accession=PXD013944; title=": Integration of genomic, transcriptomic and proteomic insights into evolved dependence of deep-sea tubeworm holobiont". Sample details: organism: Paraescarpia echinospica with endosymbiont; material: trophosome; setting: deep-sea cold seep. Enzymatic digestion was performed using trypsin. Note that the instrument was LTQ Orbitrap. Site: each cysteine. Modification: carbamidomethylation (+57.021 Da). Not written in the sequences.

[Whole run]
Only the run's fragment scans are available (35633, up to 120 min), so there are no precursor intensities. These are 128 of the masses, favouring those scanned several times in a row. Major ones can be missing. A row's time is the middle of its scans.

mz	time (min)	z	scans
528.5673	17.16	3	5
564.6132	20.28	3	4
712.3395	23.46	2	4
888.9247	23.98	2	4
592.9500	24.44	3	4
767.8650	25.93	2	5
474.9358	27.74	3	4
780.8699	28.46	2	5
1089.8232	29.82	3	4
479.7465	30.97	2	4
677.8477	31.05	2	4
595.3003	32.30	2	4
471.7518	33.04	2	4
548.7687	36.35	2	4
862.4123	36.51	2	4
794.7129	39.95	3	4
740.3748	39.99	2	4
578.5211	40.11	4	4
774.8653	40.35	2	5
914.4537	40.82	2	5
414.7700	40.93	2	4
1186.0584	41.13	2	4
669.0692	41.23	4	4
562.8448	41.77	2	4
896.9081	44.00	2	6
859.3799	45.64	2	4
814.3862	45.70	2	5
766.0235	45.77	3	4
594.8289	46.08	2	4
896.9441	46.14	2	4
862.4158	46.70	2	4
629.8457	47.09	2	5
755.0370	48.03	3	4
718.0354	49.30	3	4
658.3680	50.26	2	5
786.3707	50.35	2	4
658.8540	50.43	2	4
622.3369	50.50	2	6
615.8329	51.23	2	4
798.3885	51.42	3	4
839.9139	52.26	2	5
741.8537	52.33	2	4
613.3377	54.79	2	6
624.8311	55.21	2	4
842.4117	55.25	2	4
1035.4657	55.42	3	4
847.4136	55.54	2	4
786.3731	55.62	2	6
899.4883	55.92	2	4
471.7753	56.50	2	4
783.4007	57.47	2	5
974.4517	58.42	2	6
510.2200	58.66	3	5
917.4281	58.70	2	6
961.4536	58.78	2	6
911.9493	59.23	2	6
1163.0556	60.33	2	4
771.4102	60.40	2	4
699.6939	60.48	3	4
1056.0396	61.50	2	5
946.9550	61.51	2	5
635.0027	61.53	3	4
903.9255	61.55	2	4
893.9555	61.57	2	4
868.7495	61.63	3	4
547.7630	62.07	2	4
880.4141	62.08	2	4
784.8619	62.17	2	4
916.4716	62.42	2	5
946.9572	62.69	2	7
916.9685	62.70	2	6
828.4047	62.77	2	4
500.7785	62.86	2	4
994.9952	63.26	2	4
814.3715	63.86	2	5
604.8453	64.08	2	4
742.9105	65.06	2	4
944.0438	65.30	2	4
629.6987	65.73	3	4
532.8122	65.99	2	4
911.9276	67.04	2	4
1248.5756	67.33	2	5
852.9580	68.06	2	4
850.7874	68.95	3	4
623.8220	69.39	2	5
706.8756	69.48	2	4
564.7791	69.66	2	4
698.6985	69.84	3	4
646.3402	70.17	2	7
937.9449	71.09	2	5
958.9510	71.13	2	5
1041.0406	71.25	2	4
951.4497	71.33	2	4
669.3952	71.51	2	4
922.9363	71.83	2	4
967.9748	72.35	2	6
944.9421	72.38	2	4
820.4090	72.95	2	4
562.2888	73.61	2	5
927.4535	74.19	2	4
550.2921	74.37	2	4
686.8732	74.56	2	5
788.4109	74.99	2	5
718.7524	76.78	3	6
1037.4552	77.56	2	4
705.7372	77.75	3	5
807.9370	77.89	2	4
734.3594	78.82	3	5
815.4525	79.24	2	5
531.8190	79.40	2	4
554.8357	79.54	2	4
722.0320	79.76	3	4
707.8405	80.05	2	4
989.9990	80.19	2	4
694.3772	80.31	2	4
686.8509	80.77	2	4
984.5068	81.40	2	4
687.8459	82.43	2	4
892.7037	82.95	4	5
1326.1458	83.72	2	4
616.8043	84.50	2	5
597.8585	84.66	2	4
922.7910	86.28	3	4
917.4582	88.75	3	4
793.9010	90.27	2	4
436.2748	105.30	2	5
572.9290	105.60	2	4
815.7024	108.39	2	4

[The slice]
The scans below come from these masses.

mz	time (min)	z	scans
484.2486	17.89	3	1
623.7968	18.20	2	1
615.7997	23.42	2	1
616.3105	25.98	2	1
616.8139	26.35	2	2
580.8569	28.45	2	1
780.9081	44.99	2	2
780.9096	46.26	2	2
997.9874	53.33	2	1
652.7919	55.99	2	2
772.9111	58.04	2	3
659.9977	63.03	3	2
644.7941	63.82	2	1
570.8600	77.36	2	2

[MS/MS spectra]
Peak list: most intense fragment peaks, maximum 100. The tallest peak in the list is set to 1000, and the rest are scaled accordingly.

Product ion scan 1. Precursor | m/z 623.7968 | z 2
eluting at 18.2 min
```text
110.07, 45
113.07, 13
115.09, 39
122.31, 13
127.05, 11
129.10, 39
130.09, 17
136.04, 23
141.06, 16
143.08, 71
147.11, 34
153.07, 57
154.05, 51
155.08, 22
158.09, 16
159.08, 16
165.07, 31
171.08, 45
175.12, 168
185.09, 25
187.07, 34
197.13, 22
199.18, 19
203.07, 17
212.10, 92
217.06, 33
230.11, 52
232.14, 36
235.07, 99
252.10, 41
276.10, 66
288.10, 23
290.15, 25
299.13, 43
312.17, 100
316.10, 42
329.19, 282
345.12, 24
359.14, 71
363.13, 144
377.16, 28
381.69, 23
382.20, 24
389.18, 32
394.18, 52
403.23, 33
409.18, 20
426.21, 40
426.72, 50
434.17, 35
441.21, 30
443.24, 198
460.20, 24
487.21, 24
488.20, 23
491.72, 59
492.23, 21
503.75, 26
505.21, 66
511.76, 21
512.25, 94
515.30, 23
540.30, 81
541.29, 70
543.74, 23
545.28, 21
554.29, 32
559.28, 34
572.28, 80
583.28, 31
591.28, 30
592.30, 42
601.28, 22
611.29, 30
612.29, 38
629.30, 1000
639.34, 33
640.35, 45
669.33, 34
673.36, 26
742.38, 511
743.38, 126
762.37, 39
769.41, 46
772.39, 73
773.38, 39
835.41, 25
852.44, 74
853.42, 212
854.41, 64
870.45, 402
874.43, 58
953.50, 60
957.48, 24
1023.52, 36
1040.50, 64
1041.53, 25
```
Fragment annotation:
* 175.12 = y(1)
* 232.14 = y(2)
* 329.19 = y(3)
* 443.24 = y(4)
* 572.28 = y(5)
* 629.30 = y(6)
* 742.38 = y(7)
* 870.45 = y(8)
* 143.08 = b(2)
* 230.11 = b(3)
* 505.21 = b(5)
* 158.09 = y(1)-17
* 312.17 = y(3)-17
* 426.21 = y(4)-17
* 611.29 = y(6)-18
* 852.44 = y(8)-18
* 853.42 = y(8)-17
* 426.72 = y(8)-18^2+
* 212.10 = b(3)-18
* 359.14 = b(4)-18
* 441.21 = b(5)-64
* 554.29 = b(6)-64
* 115.09 = a(2)
* 141.06 = int. AS-18
* 155.08 = int. PG
* 159.08 = int. AS
* 187.07 = int. GE
* 217.06 = int. SM[Oxidation]-18
* 235.07 = int. SM[Oxidation]
* 276.10 = int. M[Oxidation]Q
* 345.12 = int. SM[Oxidation]Q-18
* 363.13 = int. SM[Oxidation]Q
* 389.18 = int. M[Oxidation]QI
* 434.17 = int. ASM[Oxidation]Q
Rank 1: AASM[Oxidation]QIGENPGR
Confidence: 99%

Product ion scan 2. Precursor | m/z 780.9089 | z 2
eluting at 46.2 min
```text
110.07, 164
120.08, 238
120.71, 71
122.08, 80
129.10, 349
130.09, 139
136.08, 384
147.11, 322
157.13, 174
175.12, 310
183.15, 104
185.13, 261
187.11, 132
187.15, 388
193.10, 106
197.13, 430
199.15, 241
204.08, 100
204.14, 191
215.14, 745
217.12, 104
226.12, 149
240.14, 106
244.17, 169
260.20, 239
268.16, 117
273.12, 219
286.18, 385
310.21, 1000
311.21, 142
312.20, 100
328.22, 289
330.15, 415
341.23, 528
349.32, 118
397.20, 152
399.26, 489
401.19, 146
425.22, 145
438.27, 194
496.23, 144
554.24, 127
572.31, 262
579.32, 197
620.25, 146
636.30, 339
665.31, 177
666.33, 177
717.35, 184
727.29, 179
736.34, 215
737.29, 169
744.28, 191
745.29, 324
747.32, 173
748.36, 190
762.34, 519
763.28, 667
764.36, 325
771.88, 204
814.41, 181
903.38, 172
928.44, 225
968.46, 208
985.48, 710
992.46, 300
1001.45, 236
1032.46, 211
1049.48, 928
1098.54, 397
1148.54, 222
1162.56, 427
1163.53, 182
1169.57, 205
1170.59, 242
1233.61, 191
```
Fragment annotation:
* 147.11 = y(1)
* 260.20 = y(2)
* 636.30 = y(6)
* 764.36 = y(7)
* 992.46 = y(9)
* 1049.48 = y(10)
* 1162.56 = y(11)
* 1233.61 = y(12)
* 215.14 = b(2)
* 328.22 = b(3)
* 399.26 = b(4)
* 129.10 = y(1)-18
* 130.09 = y(1)-17
* 572.31 = y(6)-64
* 814.41 = y(8)-64
* 985.48 = y(10)-64
* 1032.46 = y(10)-17
* 665.31 = y(13)-17^2+
* 197.13 = b(2)-18
* 310.21 = b(3)-18
* 1169.57 = b(12)-17
* 187.15 = a(2)
* 286.18 = int. TLA
Rank 1: LTLAIGNNQGM[Oxidation]GDIK
Confidence: 99%

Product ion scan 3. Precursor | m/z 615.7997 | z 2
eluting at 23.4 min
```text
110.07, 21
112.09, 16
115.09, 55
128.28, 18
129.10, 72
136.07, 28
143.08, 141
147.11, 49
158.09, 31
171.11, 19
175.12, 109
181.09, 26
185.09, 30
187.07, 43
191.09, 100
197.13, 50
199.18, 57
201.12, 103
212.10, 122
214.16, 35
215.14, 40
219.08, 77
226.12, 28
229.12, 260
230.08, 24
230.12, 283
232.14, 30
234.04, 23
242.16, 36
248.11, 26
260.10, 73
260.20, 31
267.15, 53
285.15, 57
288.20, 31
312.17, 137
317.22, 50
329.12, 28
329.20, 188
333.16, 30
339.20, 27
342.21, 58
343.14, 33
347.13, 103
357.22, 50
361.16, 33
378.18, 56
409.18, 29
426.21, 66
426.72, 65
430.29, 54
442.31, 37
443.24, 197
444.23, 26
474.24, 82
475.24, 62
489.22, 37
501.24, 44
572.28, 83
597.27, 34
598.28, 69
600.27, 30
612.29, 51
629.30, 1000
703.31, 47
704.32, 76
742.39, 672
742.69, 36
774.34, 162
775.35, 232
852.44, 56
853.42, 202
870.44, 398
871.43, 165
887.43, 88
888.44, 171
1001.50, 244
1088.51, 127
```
Relative to scan 1, this peptide measures about 15.99 Da lighter. The peaks in common include that scan's y(1), y(2), y(3), y(4), y(5), y(6), y(7) and y(8). Moved by the same mass: that scan's b(5) to 489.22.
Fragment annotation:
* 175.12 = y(1)
* 232.14 = y(2)
* 329.20 = y(3)
* 443.24 = y(4)
* 572.28 = y(5)
* 629.30 = y(6)
* 742.39 = y(7)
* 870.44 = y(8)
* 1001.50 = y(9)
* 501.24 = y(9)^2+
* 1088.51 = y(10)
* 143.08 = b(2)
* 230.12 = b(3)
* 361.16 = b(4)
* 489.22 = b(5)
* 158.09 = y(1)-17
* 312.17 = y(3)-17
* 426.21 = y(4)-17
* 852.44 = y(8)-18
* 853.42 = y(8)-17
* 426.72 = y(8)-18^2+
* 212.10 = b(3)-18
* 343.14 = b(4)-18
* 115.09 = a(2)
* 333.16 = a(4)
* 171.11 = int. IG
* 187.07 = int. GE
* 191.09 = int. SM-28
* 219.08 = int. SM
* 112.09 = imm R-17
Rank 1: AASMQIGENPGR
Confidence: 99%

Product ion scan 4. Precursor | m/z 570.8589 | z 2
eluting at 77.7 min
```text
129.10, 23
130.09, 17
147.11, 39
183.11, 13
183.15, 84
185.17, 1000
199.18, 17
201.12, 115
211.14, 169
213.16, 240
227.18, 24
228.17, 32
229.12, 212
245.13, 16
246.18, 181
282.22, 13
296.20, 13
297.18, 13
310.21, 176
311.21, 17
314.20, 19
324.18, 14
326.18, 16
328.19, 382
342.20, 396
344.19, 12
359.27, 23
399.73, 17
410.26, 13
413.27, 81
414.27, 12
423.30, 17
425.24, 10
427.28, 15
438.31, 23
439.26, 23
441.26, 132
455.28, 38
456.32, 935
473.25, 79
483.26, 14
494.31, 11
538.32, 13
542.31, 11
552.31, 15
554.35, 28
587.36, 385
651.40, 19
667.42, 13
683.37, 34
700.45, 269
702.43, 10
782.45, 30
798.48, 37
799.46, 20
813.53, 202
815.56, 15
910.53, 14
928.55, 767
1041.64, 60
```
Fragment annotation:
* 147.11 = y(1)
* 246.18 = y(2)
* 359.27 = y(3)
* 456.32 = y(4)
* 587.36 = y(5)
* 700.45 = y(6)
* 813.53 = y(7)
* 928.55 = y(8)
* 1041.64 = y(9)
* 213.16 = b(2)
* 328.19 = b(3)
* 782.45 = b(7)
* 129.10 = y(1)-18
* 130.09 = y(1)-17
* 228.17 = y(2)-18
* 438.31 = y(4)-18
* 910.53 = y(8)-18
* 185.17 = a(2)
* 183.15 = int. PI-28
* 199.18 = int. LI-28
* 201.12 = int. ID-28
* 211.14 = int. PI
* 227.18 = int. LI
* 229.12 = int. ID
* 245.13 = int. IM
* 310.21 = int. PIV
* 473.25 = int. DLIM
Rank 1: VIDLIMPIVK
Confidence: 99%

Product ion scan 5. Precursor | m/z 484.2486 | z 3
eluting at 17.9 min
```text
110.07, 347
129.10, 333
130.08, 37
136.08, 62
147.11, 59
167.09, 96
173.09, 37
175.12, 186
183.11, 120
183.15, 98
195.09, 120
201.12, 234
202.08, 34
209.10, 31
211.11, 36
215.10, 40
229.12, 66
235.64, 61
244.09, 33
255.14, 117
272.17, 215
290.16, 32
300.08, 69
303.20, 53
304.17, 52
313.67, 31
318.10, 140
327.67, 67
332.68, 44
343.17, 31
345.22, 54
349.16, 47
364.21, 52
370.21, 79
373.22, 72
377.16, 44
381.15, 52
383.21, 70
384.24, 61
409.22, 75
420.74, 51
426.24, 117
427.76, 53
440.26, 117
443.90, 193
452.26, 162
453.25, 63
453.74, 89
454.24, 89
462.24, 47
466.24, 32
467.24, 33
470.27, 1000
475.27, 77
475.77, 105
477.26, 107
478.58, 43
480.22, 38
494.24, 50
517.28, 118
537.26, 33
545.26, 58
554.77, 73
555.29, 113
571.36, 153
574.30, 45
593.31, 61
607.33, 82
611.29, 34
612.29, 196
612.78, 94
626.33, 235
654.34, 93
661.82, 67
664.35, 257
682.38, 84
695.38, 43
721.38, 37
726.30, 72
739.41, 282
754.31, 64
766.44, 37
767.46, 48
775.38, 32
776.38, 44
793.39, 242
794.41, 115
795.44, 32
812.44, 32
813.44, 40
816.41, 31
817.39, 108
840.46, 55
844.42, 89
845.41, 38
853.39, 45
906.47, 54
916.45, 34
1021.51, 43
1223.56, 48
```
Fragment annotation:
* 175.12 = y(1)
* 272.17 = y(2)
* 373.22 = y(3)
* 470.27 = y(4)
* 235.64 = y(4)^2+
* 607.33 = y(5)
* 304.17 = y(5)^2+
* 664.35 = y(6)
* 332.68 = y(6)^2+
* 793.39 = y(7)
* 906.47 = y(8)
* 453.74 = y(8)^2+
* 1021.51 = y(9)
* 554.77 = y(10)^2+
* 1223.56 = y(11)
* 612.29 = y(11)^2+
* 661.82 = y(12)^2+
* 545.26 = b(5)
* 844.42 = b(8)
* 255.14 = y(2)-17
* 452.26 = y(4)-18
* 453.25 = y(4)-17
* 775.38 = y(7)-18
* 776.38 = y(7)-17
* 816.41 = a(8)
* 478.58 = parent-17^3+
* 300.08 = int. DSD-18
* 318.10 = int. DSD
* 110.07 = imm H
Rank 1: KVDSDLEGHPTPR
Confidence: 99%

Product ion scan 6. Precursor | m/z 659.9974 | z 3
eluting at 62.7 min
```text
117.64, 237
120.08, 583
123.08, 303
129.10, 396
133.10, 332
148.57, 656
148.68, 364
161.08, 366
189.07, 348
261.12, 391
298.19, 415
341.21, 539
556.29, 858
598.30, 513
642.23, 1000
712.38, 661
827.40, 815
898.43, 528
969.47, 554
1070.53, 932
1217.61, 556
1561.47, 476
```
Fragment annotation:
* 556.29 = y(6)
* 712.38 = y(8)
* 827.40 = y(9)
* 898.43 = y(10)
* 969.47 = y(11)
* 1070.53 = y(12)
* 1217.61 = y(13)
* 189.07 = b(2)
* 129.10 = y(1)-18
* 161.08 = a(2)
* 120.08 = imm F
Rank 1: GMTTVTGLFTAADGVGASGHK
Confidence: 90%

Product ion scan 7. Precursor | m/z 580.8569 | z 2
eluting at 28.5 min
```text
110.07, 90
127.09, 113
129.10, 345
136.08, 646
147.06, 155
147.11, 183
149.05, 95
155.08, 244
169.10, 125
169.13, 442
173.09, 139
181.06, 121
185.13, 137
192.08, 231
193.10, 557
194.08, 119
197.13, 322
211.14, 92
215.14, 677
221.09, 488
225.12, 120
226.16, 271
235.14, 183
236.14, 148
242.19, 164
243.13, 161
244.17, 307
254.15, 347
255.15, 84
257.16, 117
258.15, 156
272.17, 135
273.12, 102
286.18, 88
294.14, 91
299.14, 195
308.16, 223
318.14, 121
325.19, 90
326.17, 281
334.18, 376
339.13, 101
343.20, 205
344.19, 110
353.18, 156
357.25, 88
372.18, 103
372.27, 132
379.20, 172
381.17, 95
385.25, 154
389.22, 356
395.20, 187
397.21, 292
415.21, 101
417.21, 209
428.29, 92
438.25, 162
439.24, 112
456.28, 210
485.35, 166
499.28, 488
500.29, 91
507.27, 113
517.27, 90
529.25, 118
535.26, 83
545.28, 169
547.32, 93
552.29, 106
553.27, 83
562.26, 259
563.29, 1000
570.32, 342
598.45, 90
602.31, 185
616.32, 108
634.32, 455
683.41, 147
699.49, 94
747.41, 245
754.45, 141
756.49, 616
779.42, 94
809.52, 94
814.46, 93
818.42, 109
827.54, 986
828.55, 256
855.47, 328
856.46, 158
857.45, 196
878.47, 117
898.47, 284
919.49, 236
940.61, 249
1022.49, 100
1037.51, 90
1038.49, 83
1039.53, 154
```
Fragment annotation:
* 147.11 = y(1)
* 244.17 = y(2)
* 485.35 = y(4)
* 699.49 = y(6)
* 756.49 = y(7)
* 827.54 = y(8)
* 940.61 = y(9)
* 221.09 = b(2)
* 334.18 = b(3)
* 563.29 = b(6)
* 129.10 = y(1)-18
* 226.16 = y(2)-18
* 809.52 = y(8)-18
* 545.28 = b(6)-18
* 499.28 = b(10)-17^2+
* 193.10 = a(2)
* 343.20 = int. IAGT
* 385.25 = int. GTII
* 136.08 = imm Y
Rank 1: GYIAGTIIKPK
Confidence: 99%

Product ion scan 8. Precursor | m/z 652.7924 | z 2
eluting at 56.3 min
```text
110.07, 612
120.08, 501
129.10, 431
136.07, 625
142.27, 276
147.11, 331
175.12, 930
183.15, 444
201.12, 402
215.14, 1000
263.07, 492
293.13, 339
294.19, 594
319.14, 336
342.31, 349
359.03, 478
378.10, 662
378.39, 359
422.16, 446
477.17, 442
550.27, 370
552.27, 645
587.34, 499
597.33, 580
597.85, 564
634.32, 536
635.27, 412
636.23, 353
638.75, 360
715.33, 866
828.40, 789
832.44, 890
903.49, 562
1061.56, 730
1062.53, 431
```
Fragment annotation:
* 147.11 = y(1)
* 294.19 = y(2)
* 552.27 = y(4)
* 715.33 = y(5)
* 828.40 = y(6)
* 263.07 = b(2)
* 378.10 = b(3)
* 477.17 = b(4)
* 129.10 = y(1)-18
* 422.16 = int. YEE
* 120.08 = imm F
* 136.07 = imm Y
Rank 1: M[Oxidation]DDVIYEEFK
Confidence: 99%

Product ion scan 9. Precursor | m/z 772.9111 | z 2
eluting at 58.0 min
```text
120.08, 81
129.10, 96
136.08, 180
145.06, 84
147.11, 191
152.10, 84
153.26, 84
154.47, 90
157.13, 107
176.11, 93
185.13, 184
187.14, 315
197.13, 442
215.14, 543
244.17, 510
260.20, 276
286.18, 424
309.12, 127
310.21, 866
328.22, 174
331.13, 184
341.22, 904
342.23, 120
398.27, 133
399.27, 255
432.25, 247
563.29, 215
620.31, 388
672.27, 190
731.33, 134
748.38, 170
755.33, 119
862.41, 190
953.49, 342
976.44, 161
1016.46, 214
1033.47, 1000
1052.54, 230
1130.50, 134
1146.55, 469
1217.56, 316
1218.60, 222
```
Relative to scan 2, this peptide measures about 16.00 Da lighter. Recurring here: scan 2's b(2), b(3), b(4), y(1) and y(2). Shifted by that mass: that scan's y(6) to 620.31, y(7) to 748.38, y(10) to 1033.47, y(11) to 1146.55.
Fragment annotation:
* 147.11 = y(1)
* 260.20 = y(2)
* 432.25 = y(4)
* 563.29 = y(5)
* 620.31 = y(6)
* 748.38 = y(7)
* 862.41 = y(8)
* 976.44 = y(9)
* 1033.47 = y(10)
* 1146.55 = y(11)
* 215.14 = b(2)
* 328.22 = b(3)
* 399.27 = b(4)
* 129.10 = y(1)-18
* 731.33 = y(7)-17
* 1016.46 = y(10)-17
* 197.13 = b(2)-18
* 310.21 = b(3)-18
* 187.14 = a(2)
* 157.13 = int. LA-28
* 185.13 = int. LA
* 286.18 = int. TLA
Rank 1: LTLAIGNNQGMGDIK
Confidence: 99%

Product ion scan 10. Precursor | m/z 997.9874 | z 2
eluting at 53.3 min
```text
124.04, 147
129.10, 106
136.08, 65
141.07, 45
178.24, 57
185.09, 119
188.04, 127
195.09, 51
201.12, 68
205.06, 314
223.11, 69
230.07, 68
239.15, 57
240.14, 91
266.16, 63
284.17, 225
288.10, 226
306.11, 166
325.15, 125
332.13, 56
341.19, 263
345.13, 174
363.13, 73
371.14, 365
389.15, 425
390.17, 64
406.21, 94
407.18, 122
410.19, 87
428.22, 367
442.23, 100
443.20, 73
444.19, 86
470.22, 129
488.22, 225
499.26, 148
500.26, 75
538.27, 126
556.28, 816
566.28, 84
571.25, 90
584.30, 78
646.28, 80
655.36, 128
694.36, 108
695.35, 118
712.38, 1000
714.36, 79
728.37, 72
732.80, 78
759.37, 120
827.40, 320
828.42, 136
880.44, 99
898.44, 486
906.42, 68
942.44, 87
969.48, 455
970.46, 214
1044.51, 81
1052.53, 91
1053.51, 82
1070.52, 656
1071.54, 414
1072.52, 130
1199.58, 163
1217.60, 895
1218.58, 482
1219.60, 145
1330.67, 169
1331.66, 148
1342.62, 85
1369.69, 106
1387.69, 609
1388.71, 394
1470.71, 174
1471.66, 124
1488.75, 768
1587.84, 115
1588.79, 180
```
Fragment annotation:
* 284.17 = y(2)
* 341.19 = y(3)
* 428.22 = y(4)
* 499.26 = y(5)
* 556.28 = y(6)
* 655.36 = y(7)
* 712.38 = y(8)
* 827.40 = y(9)
* 898.44 = y(10)
* 969.48 = y(11)
* 1070.52 = y(12)
* 1217.60 = y(13)
* 1330.67 = y(14)
* 1387.69 = y(15)
* 694.36 = y(15)^2+
* 1488.75 = y(16)
* 1587.84 = y(17)
* 205.06 = b(2)
* 306.11 = b(3)
* 129.10 = y(1)-18
* 266.16 = y(2)-18
* 538.27 = y(6)-18
* 695.35 = y(8)-17
* 880.44 = y(10)-18
* 1052.53 = y(12)-18
* 1053.51 = y(12)-17
* 1199.58 = y(13)-18
* 1369.69 = y(15)-18
* 141.07 = b(2)-64
* 288.10 = b(3)-18
* 389.15 = b(4)-18
* 442.23 = b(5)-64
* 488.22 = b(5)-18
* 646.28 = b(7)-18
* 759.37 = b(8)-18
* 195.09 = int. GH
* 201.12 = int. TV
Rank 1: GM[Oxidation]TTVTGLFTAADGVGASGHK isolated at M+1
Confidence: 99%

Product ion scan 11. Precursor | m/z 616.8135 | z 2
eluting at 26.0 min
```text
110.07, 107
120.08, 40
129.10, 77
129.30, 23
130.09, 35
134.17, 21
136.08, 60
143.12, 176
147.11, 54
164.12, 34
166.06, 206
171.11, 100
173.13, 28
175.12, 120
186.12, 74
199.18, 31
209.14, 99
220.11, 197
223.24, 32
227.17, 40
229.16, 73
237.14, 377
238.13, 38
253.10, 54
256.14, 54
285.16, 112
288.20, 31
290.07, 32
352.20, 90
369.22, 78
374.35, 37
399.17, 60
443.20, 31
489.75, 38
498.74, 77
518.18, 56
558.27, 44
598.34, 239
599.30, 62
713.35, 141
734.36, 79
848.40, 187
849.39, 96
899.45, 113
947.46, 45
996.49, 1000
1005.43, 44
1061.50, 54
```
Fragment annotation:
* 147.11 = y(1)
* 734.36 = y(6)
* 848.40 = y(7)
* 947.46 = y(8)
* 1061.50 = y(9)
* 171.11 = b(2)
* 285.16 = b(3)
* 129.10 = y(1)-18
* 130.09 = y(1)-17
* 143.12 = a(2)
Rank 1: GLNVNNCEIAK isolated at M+1
Confidence: 99%

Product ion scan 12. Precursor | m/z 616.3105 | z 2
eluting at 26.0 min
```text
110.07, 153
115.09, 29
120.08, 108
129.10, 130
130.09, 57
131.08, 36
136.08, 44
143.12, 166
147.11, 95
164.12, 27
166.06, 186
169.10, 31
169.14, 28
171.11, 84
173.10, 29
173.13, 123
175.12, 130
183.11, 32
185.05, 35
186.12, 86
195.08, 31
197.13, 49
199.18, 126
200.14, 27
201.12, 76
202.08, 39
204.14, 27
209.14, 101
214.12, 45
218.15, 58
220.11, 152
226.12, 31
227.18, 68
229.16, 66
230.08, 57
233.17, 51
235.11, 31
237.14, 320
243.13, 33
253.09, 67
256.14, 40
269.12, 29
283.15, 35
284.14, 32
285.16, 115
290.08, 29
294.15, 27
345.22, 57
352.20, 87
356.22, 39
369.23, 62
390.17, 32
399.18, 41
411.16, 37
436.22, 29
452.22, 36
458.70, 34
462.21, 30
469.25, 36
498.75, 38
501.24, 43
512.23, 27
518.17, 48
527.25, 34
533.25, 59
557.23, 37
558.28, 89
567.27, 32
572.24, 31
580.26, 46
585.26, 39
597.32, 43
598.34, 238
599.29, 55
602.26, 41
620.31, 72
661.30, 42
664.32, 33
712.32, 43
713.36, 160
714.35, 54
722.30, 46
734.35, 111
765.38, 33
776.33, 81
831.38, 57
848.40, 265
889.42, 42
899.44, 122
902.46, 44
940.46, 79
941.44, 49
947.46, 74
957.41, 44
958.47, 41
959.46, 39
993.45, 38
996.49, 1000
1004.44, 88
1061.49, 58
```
Fragment annotation:
* 147.11 = y(1)
* 218.15 = y(2)
* 620.31 = y(5)
* 734.35 = y(6)
* 848.40 = y(7)
* 947.46 = y(8)
* 1061.49 = y(9)
* 171.11 = b(2)
* 285.16 = b(3)
* 129.10 = y(1)-18
* 130.09 = y(1)-17
* 200.14 = y(2)-18
* 201.12 = y(2)-17
* 143.12 = a(2)
Rank 1: GLNVNNCEIAK
Confidence: 99%

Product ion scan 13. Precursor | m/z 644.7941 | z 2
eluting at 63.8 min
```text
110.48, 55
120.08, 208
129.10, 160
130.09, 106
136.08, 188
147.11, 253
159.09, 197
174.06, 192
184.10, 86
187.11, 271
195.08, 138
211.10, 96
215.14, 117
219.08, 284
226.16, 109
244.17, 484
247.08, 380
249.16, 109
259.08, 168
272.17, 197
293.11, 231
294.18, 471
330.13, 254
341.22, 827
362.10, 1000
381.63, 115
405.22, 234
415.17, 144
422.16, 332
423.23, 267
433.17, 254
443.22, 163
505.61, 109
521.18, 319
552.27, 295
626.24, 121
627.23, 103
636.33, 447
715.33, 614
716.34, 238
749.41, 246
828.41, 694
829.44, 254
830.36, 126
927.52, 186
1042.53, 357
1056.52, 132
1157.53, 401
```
Against scan 8, this peptide measures about 16.00 Da lighter. The peaks in common include that scan's y(1), y(2), y(4), y(5) and y(6). Shifted by that mass: scan 8's b(2) to 247.08, b(3) to 362.10.
Fragment annotation:
* 147.11 = y(1)
* 294.18 = y(2)
* 423.23 = y(3)
* 552.27 = y(4)
* 715.33 = y(5)
* 828.41 = y(6)
* 1042.53 = y(8)
* 1157.53 = y(9)
* 247.08 = b(2)
* 362.10 = b(3)
* 130.09 = y(1)-17
* 405.22 = y(3)-18
* 219.08 = a(2)
* 293.11 = int. YE
* 330.13 = int. DDV
* 422.16 = int. YEE
* 120.08 = imm F
* 136.08 = imm Y
Rank 1: MDDVIYEEFK
Confidence: 99%

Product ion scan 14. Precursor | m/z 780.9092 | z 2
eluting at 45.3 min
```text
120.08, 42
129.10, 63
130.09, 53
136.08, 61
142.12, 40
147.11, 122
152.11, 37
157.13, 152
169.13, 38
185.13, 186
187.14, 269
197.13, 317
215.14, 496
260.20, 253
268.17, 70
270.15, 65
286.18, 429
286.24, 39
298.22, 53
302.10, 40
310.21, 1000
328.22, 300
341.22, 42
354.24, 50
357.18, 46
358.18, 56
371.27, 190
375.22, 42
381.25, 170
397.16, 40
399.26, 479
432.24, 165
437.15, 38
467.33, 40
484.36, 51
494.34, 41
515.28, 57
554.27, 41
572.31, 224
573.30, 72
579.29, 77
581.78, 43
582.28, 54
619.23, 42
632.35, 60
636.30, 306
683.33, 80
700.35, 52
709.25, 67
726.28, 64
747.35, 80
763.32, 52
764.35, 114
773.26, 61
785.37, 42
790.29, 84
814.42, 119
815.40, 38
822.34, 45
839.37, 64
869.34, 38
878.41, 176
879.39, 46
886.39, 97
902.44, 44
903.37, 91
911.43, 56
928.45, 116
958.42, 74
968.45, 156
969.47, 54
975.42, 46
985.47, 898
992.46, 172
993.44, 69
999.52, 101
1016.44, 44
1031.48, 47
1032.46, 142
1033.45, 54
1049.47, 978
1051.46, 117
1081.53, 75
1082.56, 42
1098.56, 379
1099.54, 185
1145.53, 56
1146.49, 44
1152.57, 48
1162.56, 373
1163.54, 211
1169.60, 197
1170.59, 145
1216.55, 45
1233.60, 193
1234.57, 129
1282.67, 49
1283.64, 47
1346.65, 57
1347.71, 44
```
The same precursor as scan 2. Shared peaks include scan 2's y(1), y(2), y(6), y(7), y(9), y(10), y(11) and y(12).
Fragment annotation:
* 147.11 = y(1)
* 260.20 = y(2)
* 375.22 = y(3)
* 432.24 = y(4)
* 579.29 = y(5)
* 636.30 = y(6)
* 764.35 = y(7)
* 878.41 = y(8)
* 992.46 = y(9)
* 1049.47 = y(10)
* 1162.56 = y(11)
* 581.78 = y(11)^2+
* 1233.60 = y(12)
* 1346.65 = y(13)
* 215.14 = b(2)
* 328.22 = b(3)
* 399.26 = b(4)
* 129.10 = y(1)-18
* 130.09 = y(1)-17
* 515.28 = y(5)-64
* 572.31 = y(6)-64
* 928.45 = y(9)-64
* 975.42 = y(9)-17
* 985.47 = y(10)-64
* 1098.56 = y(11)-64
* 1145.53 = y(11)-17
* 1169.60 = y(12)-64
* 1216.55 = y(12)-17
* 1282.67 = y(13)-64
* 197.13 = b(2)-18
* 310.21 = b(3)-18
* 381.25 = b(4)-18
* 494.34 = b(5)-18
* 187.14 = a(2)
* 371.27 = a(4)
* 157.13 = int. LA-28
* 185.13 = int. LA
* 268.17 = int. TLA-18
* 286.18 = int. TLA
Rank 1: LTLAIGNNQGM[Oxidation]GDIK
Confidence: 99%

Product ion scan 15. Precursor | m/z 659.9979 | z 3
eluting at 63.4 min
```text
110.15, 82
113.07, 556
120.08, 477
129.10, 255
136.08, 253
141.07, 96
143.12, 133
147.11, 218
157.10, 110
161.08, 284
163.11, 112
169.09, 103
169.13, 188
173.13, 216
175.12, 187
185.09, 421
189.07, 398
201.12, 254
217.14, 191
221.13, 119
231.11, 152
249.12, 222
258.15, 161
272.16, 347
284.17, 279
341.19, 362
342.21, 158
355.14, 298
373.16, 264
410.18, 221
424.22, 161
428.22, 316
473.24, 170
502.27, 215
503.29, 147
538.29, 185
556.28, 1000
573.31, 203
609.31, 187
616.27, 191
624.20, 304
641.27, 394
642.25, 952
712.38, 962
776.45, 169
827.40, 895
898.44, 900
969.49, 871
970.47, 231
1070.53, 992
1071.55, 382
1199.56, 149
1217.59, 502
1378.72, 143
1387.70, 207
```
Same precursor as scan 6. Shared peaks include scan 6's b(2), y(6), y(8), y(9), y(10), y(11), y(12) and y(13).
Fragment annotation:
* 147.11 = y(1)
* 284.17 = y(2)
* 341.19 = y(3)
* 428.22 = y(4)
* 556.28 = y(6)
* 712.38 = y(8)
* 827.40 = y(9)
* 898.44 = y(10)
* 969.49 = y(11)
* 1070.53 = y(12)
* 1217.59 = y(13)
* 1387.70 = y(15)
* 189.07 = b(2)
* 129.10 = y(1)-18
* 373.16 = b(4)-18
* 161.08 = a(2)
* 157.10 = int. GV
* 173.13 = int. TV-28
* 201.12 = int. TV
* 272.16 = int. TGL
* 120.08 = imm F
Rank 1: GMTTVTGLFTAADGVGASGHK
Confidence: 99%

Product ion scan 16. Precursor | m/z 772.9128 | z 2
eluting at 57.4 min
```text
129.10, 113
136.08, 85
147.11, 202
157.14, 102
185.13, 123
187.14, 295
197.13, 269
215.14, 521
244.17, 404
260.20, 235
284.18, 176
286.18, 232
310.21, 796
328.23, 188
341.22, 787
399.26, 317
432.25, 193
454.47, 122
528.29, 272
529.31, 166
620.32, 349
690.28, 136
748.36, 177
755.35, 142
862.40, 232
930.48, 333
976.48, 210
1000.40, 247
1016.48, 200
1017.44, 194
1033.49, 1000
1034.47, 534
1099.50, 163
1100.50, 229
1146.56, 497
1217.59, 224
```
Same precursor as scan 9. Recurring here: that scan's b(3), b(4), y(1), y(2), y(4), y(6), y(8) and y(11).
Fragment annotation:
* 147.11 = y(1)
* 260.20 = y(2)
* 432.25 = y(4)
* 620.32 = y(6)
* 748.36 = y(7)
* 862.40 = y(8)
* 1033.49 = y(10)
* 1146.56 = y(11)
* 1217.59 = y(12)
* 215.14 = b(2)
* 328.23 = b(3)
* 399.26 = b(4)
* 197.13 = b(2)-18
* 310.21 = b(3)-18
* 187.14 = a(2)
* 185.13 = int. LA
* 286.18 = int. TLA
Rank 1: LTLAIGNNQGMGDIK
Confidence: 99%

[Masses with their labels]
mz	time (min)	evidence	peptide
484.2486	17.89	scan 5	KVDSDLEGHPTPR
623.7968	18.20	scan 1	AASM[Oxidation]QIGENPGR
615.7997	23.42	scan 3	AASMQIGENPGR
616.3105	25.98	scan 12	GLNVNNCEIAK
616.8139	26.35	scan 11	GLNVNNCEIAK isolated at M+1
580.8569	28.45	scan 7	GYIAGTIIKPK
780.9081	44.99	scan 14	LTLAIGNNQGM[Oxidation]GDIK
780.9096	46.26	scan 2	LTLAIGNNQGM[Oxidation]GDIK
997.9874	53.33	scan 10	GM[Oxidation]TTVTGLFTAADGVGASGHK isolated at M+1
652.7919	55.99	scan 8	M[Oxidation]DDVIYEEFK
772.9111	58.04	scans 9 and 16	LTLAIGNNQGMGDIK
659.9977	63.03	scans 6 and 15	GMTTVTGLFTAADGVGASGHK
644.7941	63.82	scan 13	MDDVIYEEFK
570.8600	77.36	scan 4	VIDLIMPIVK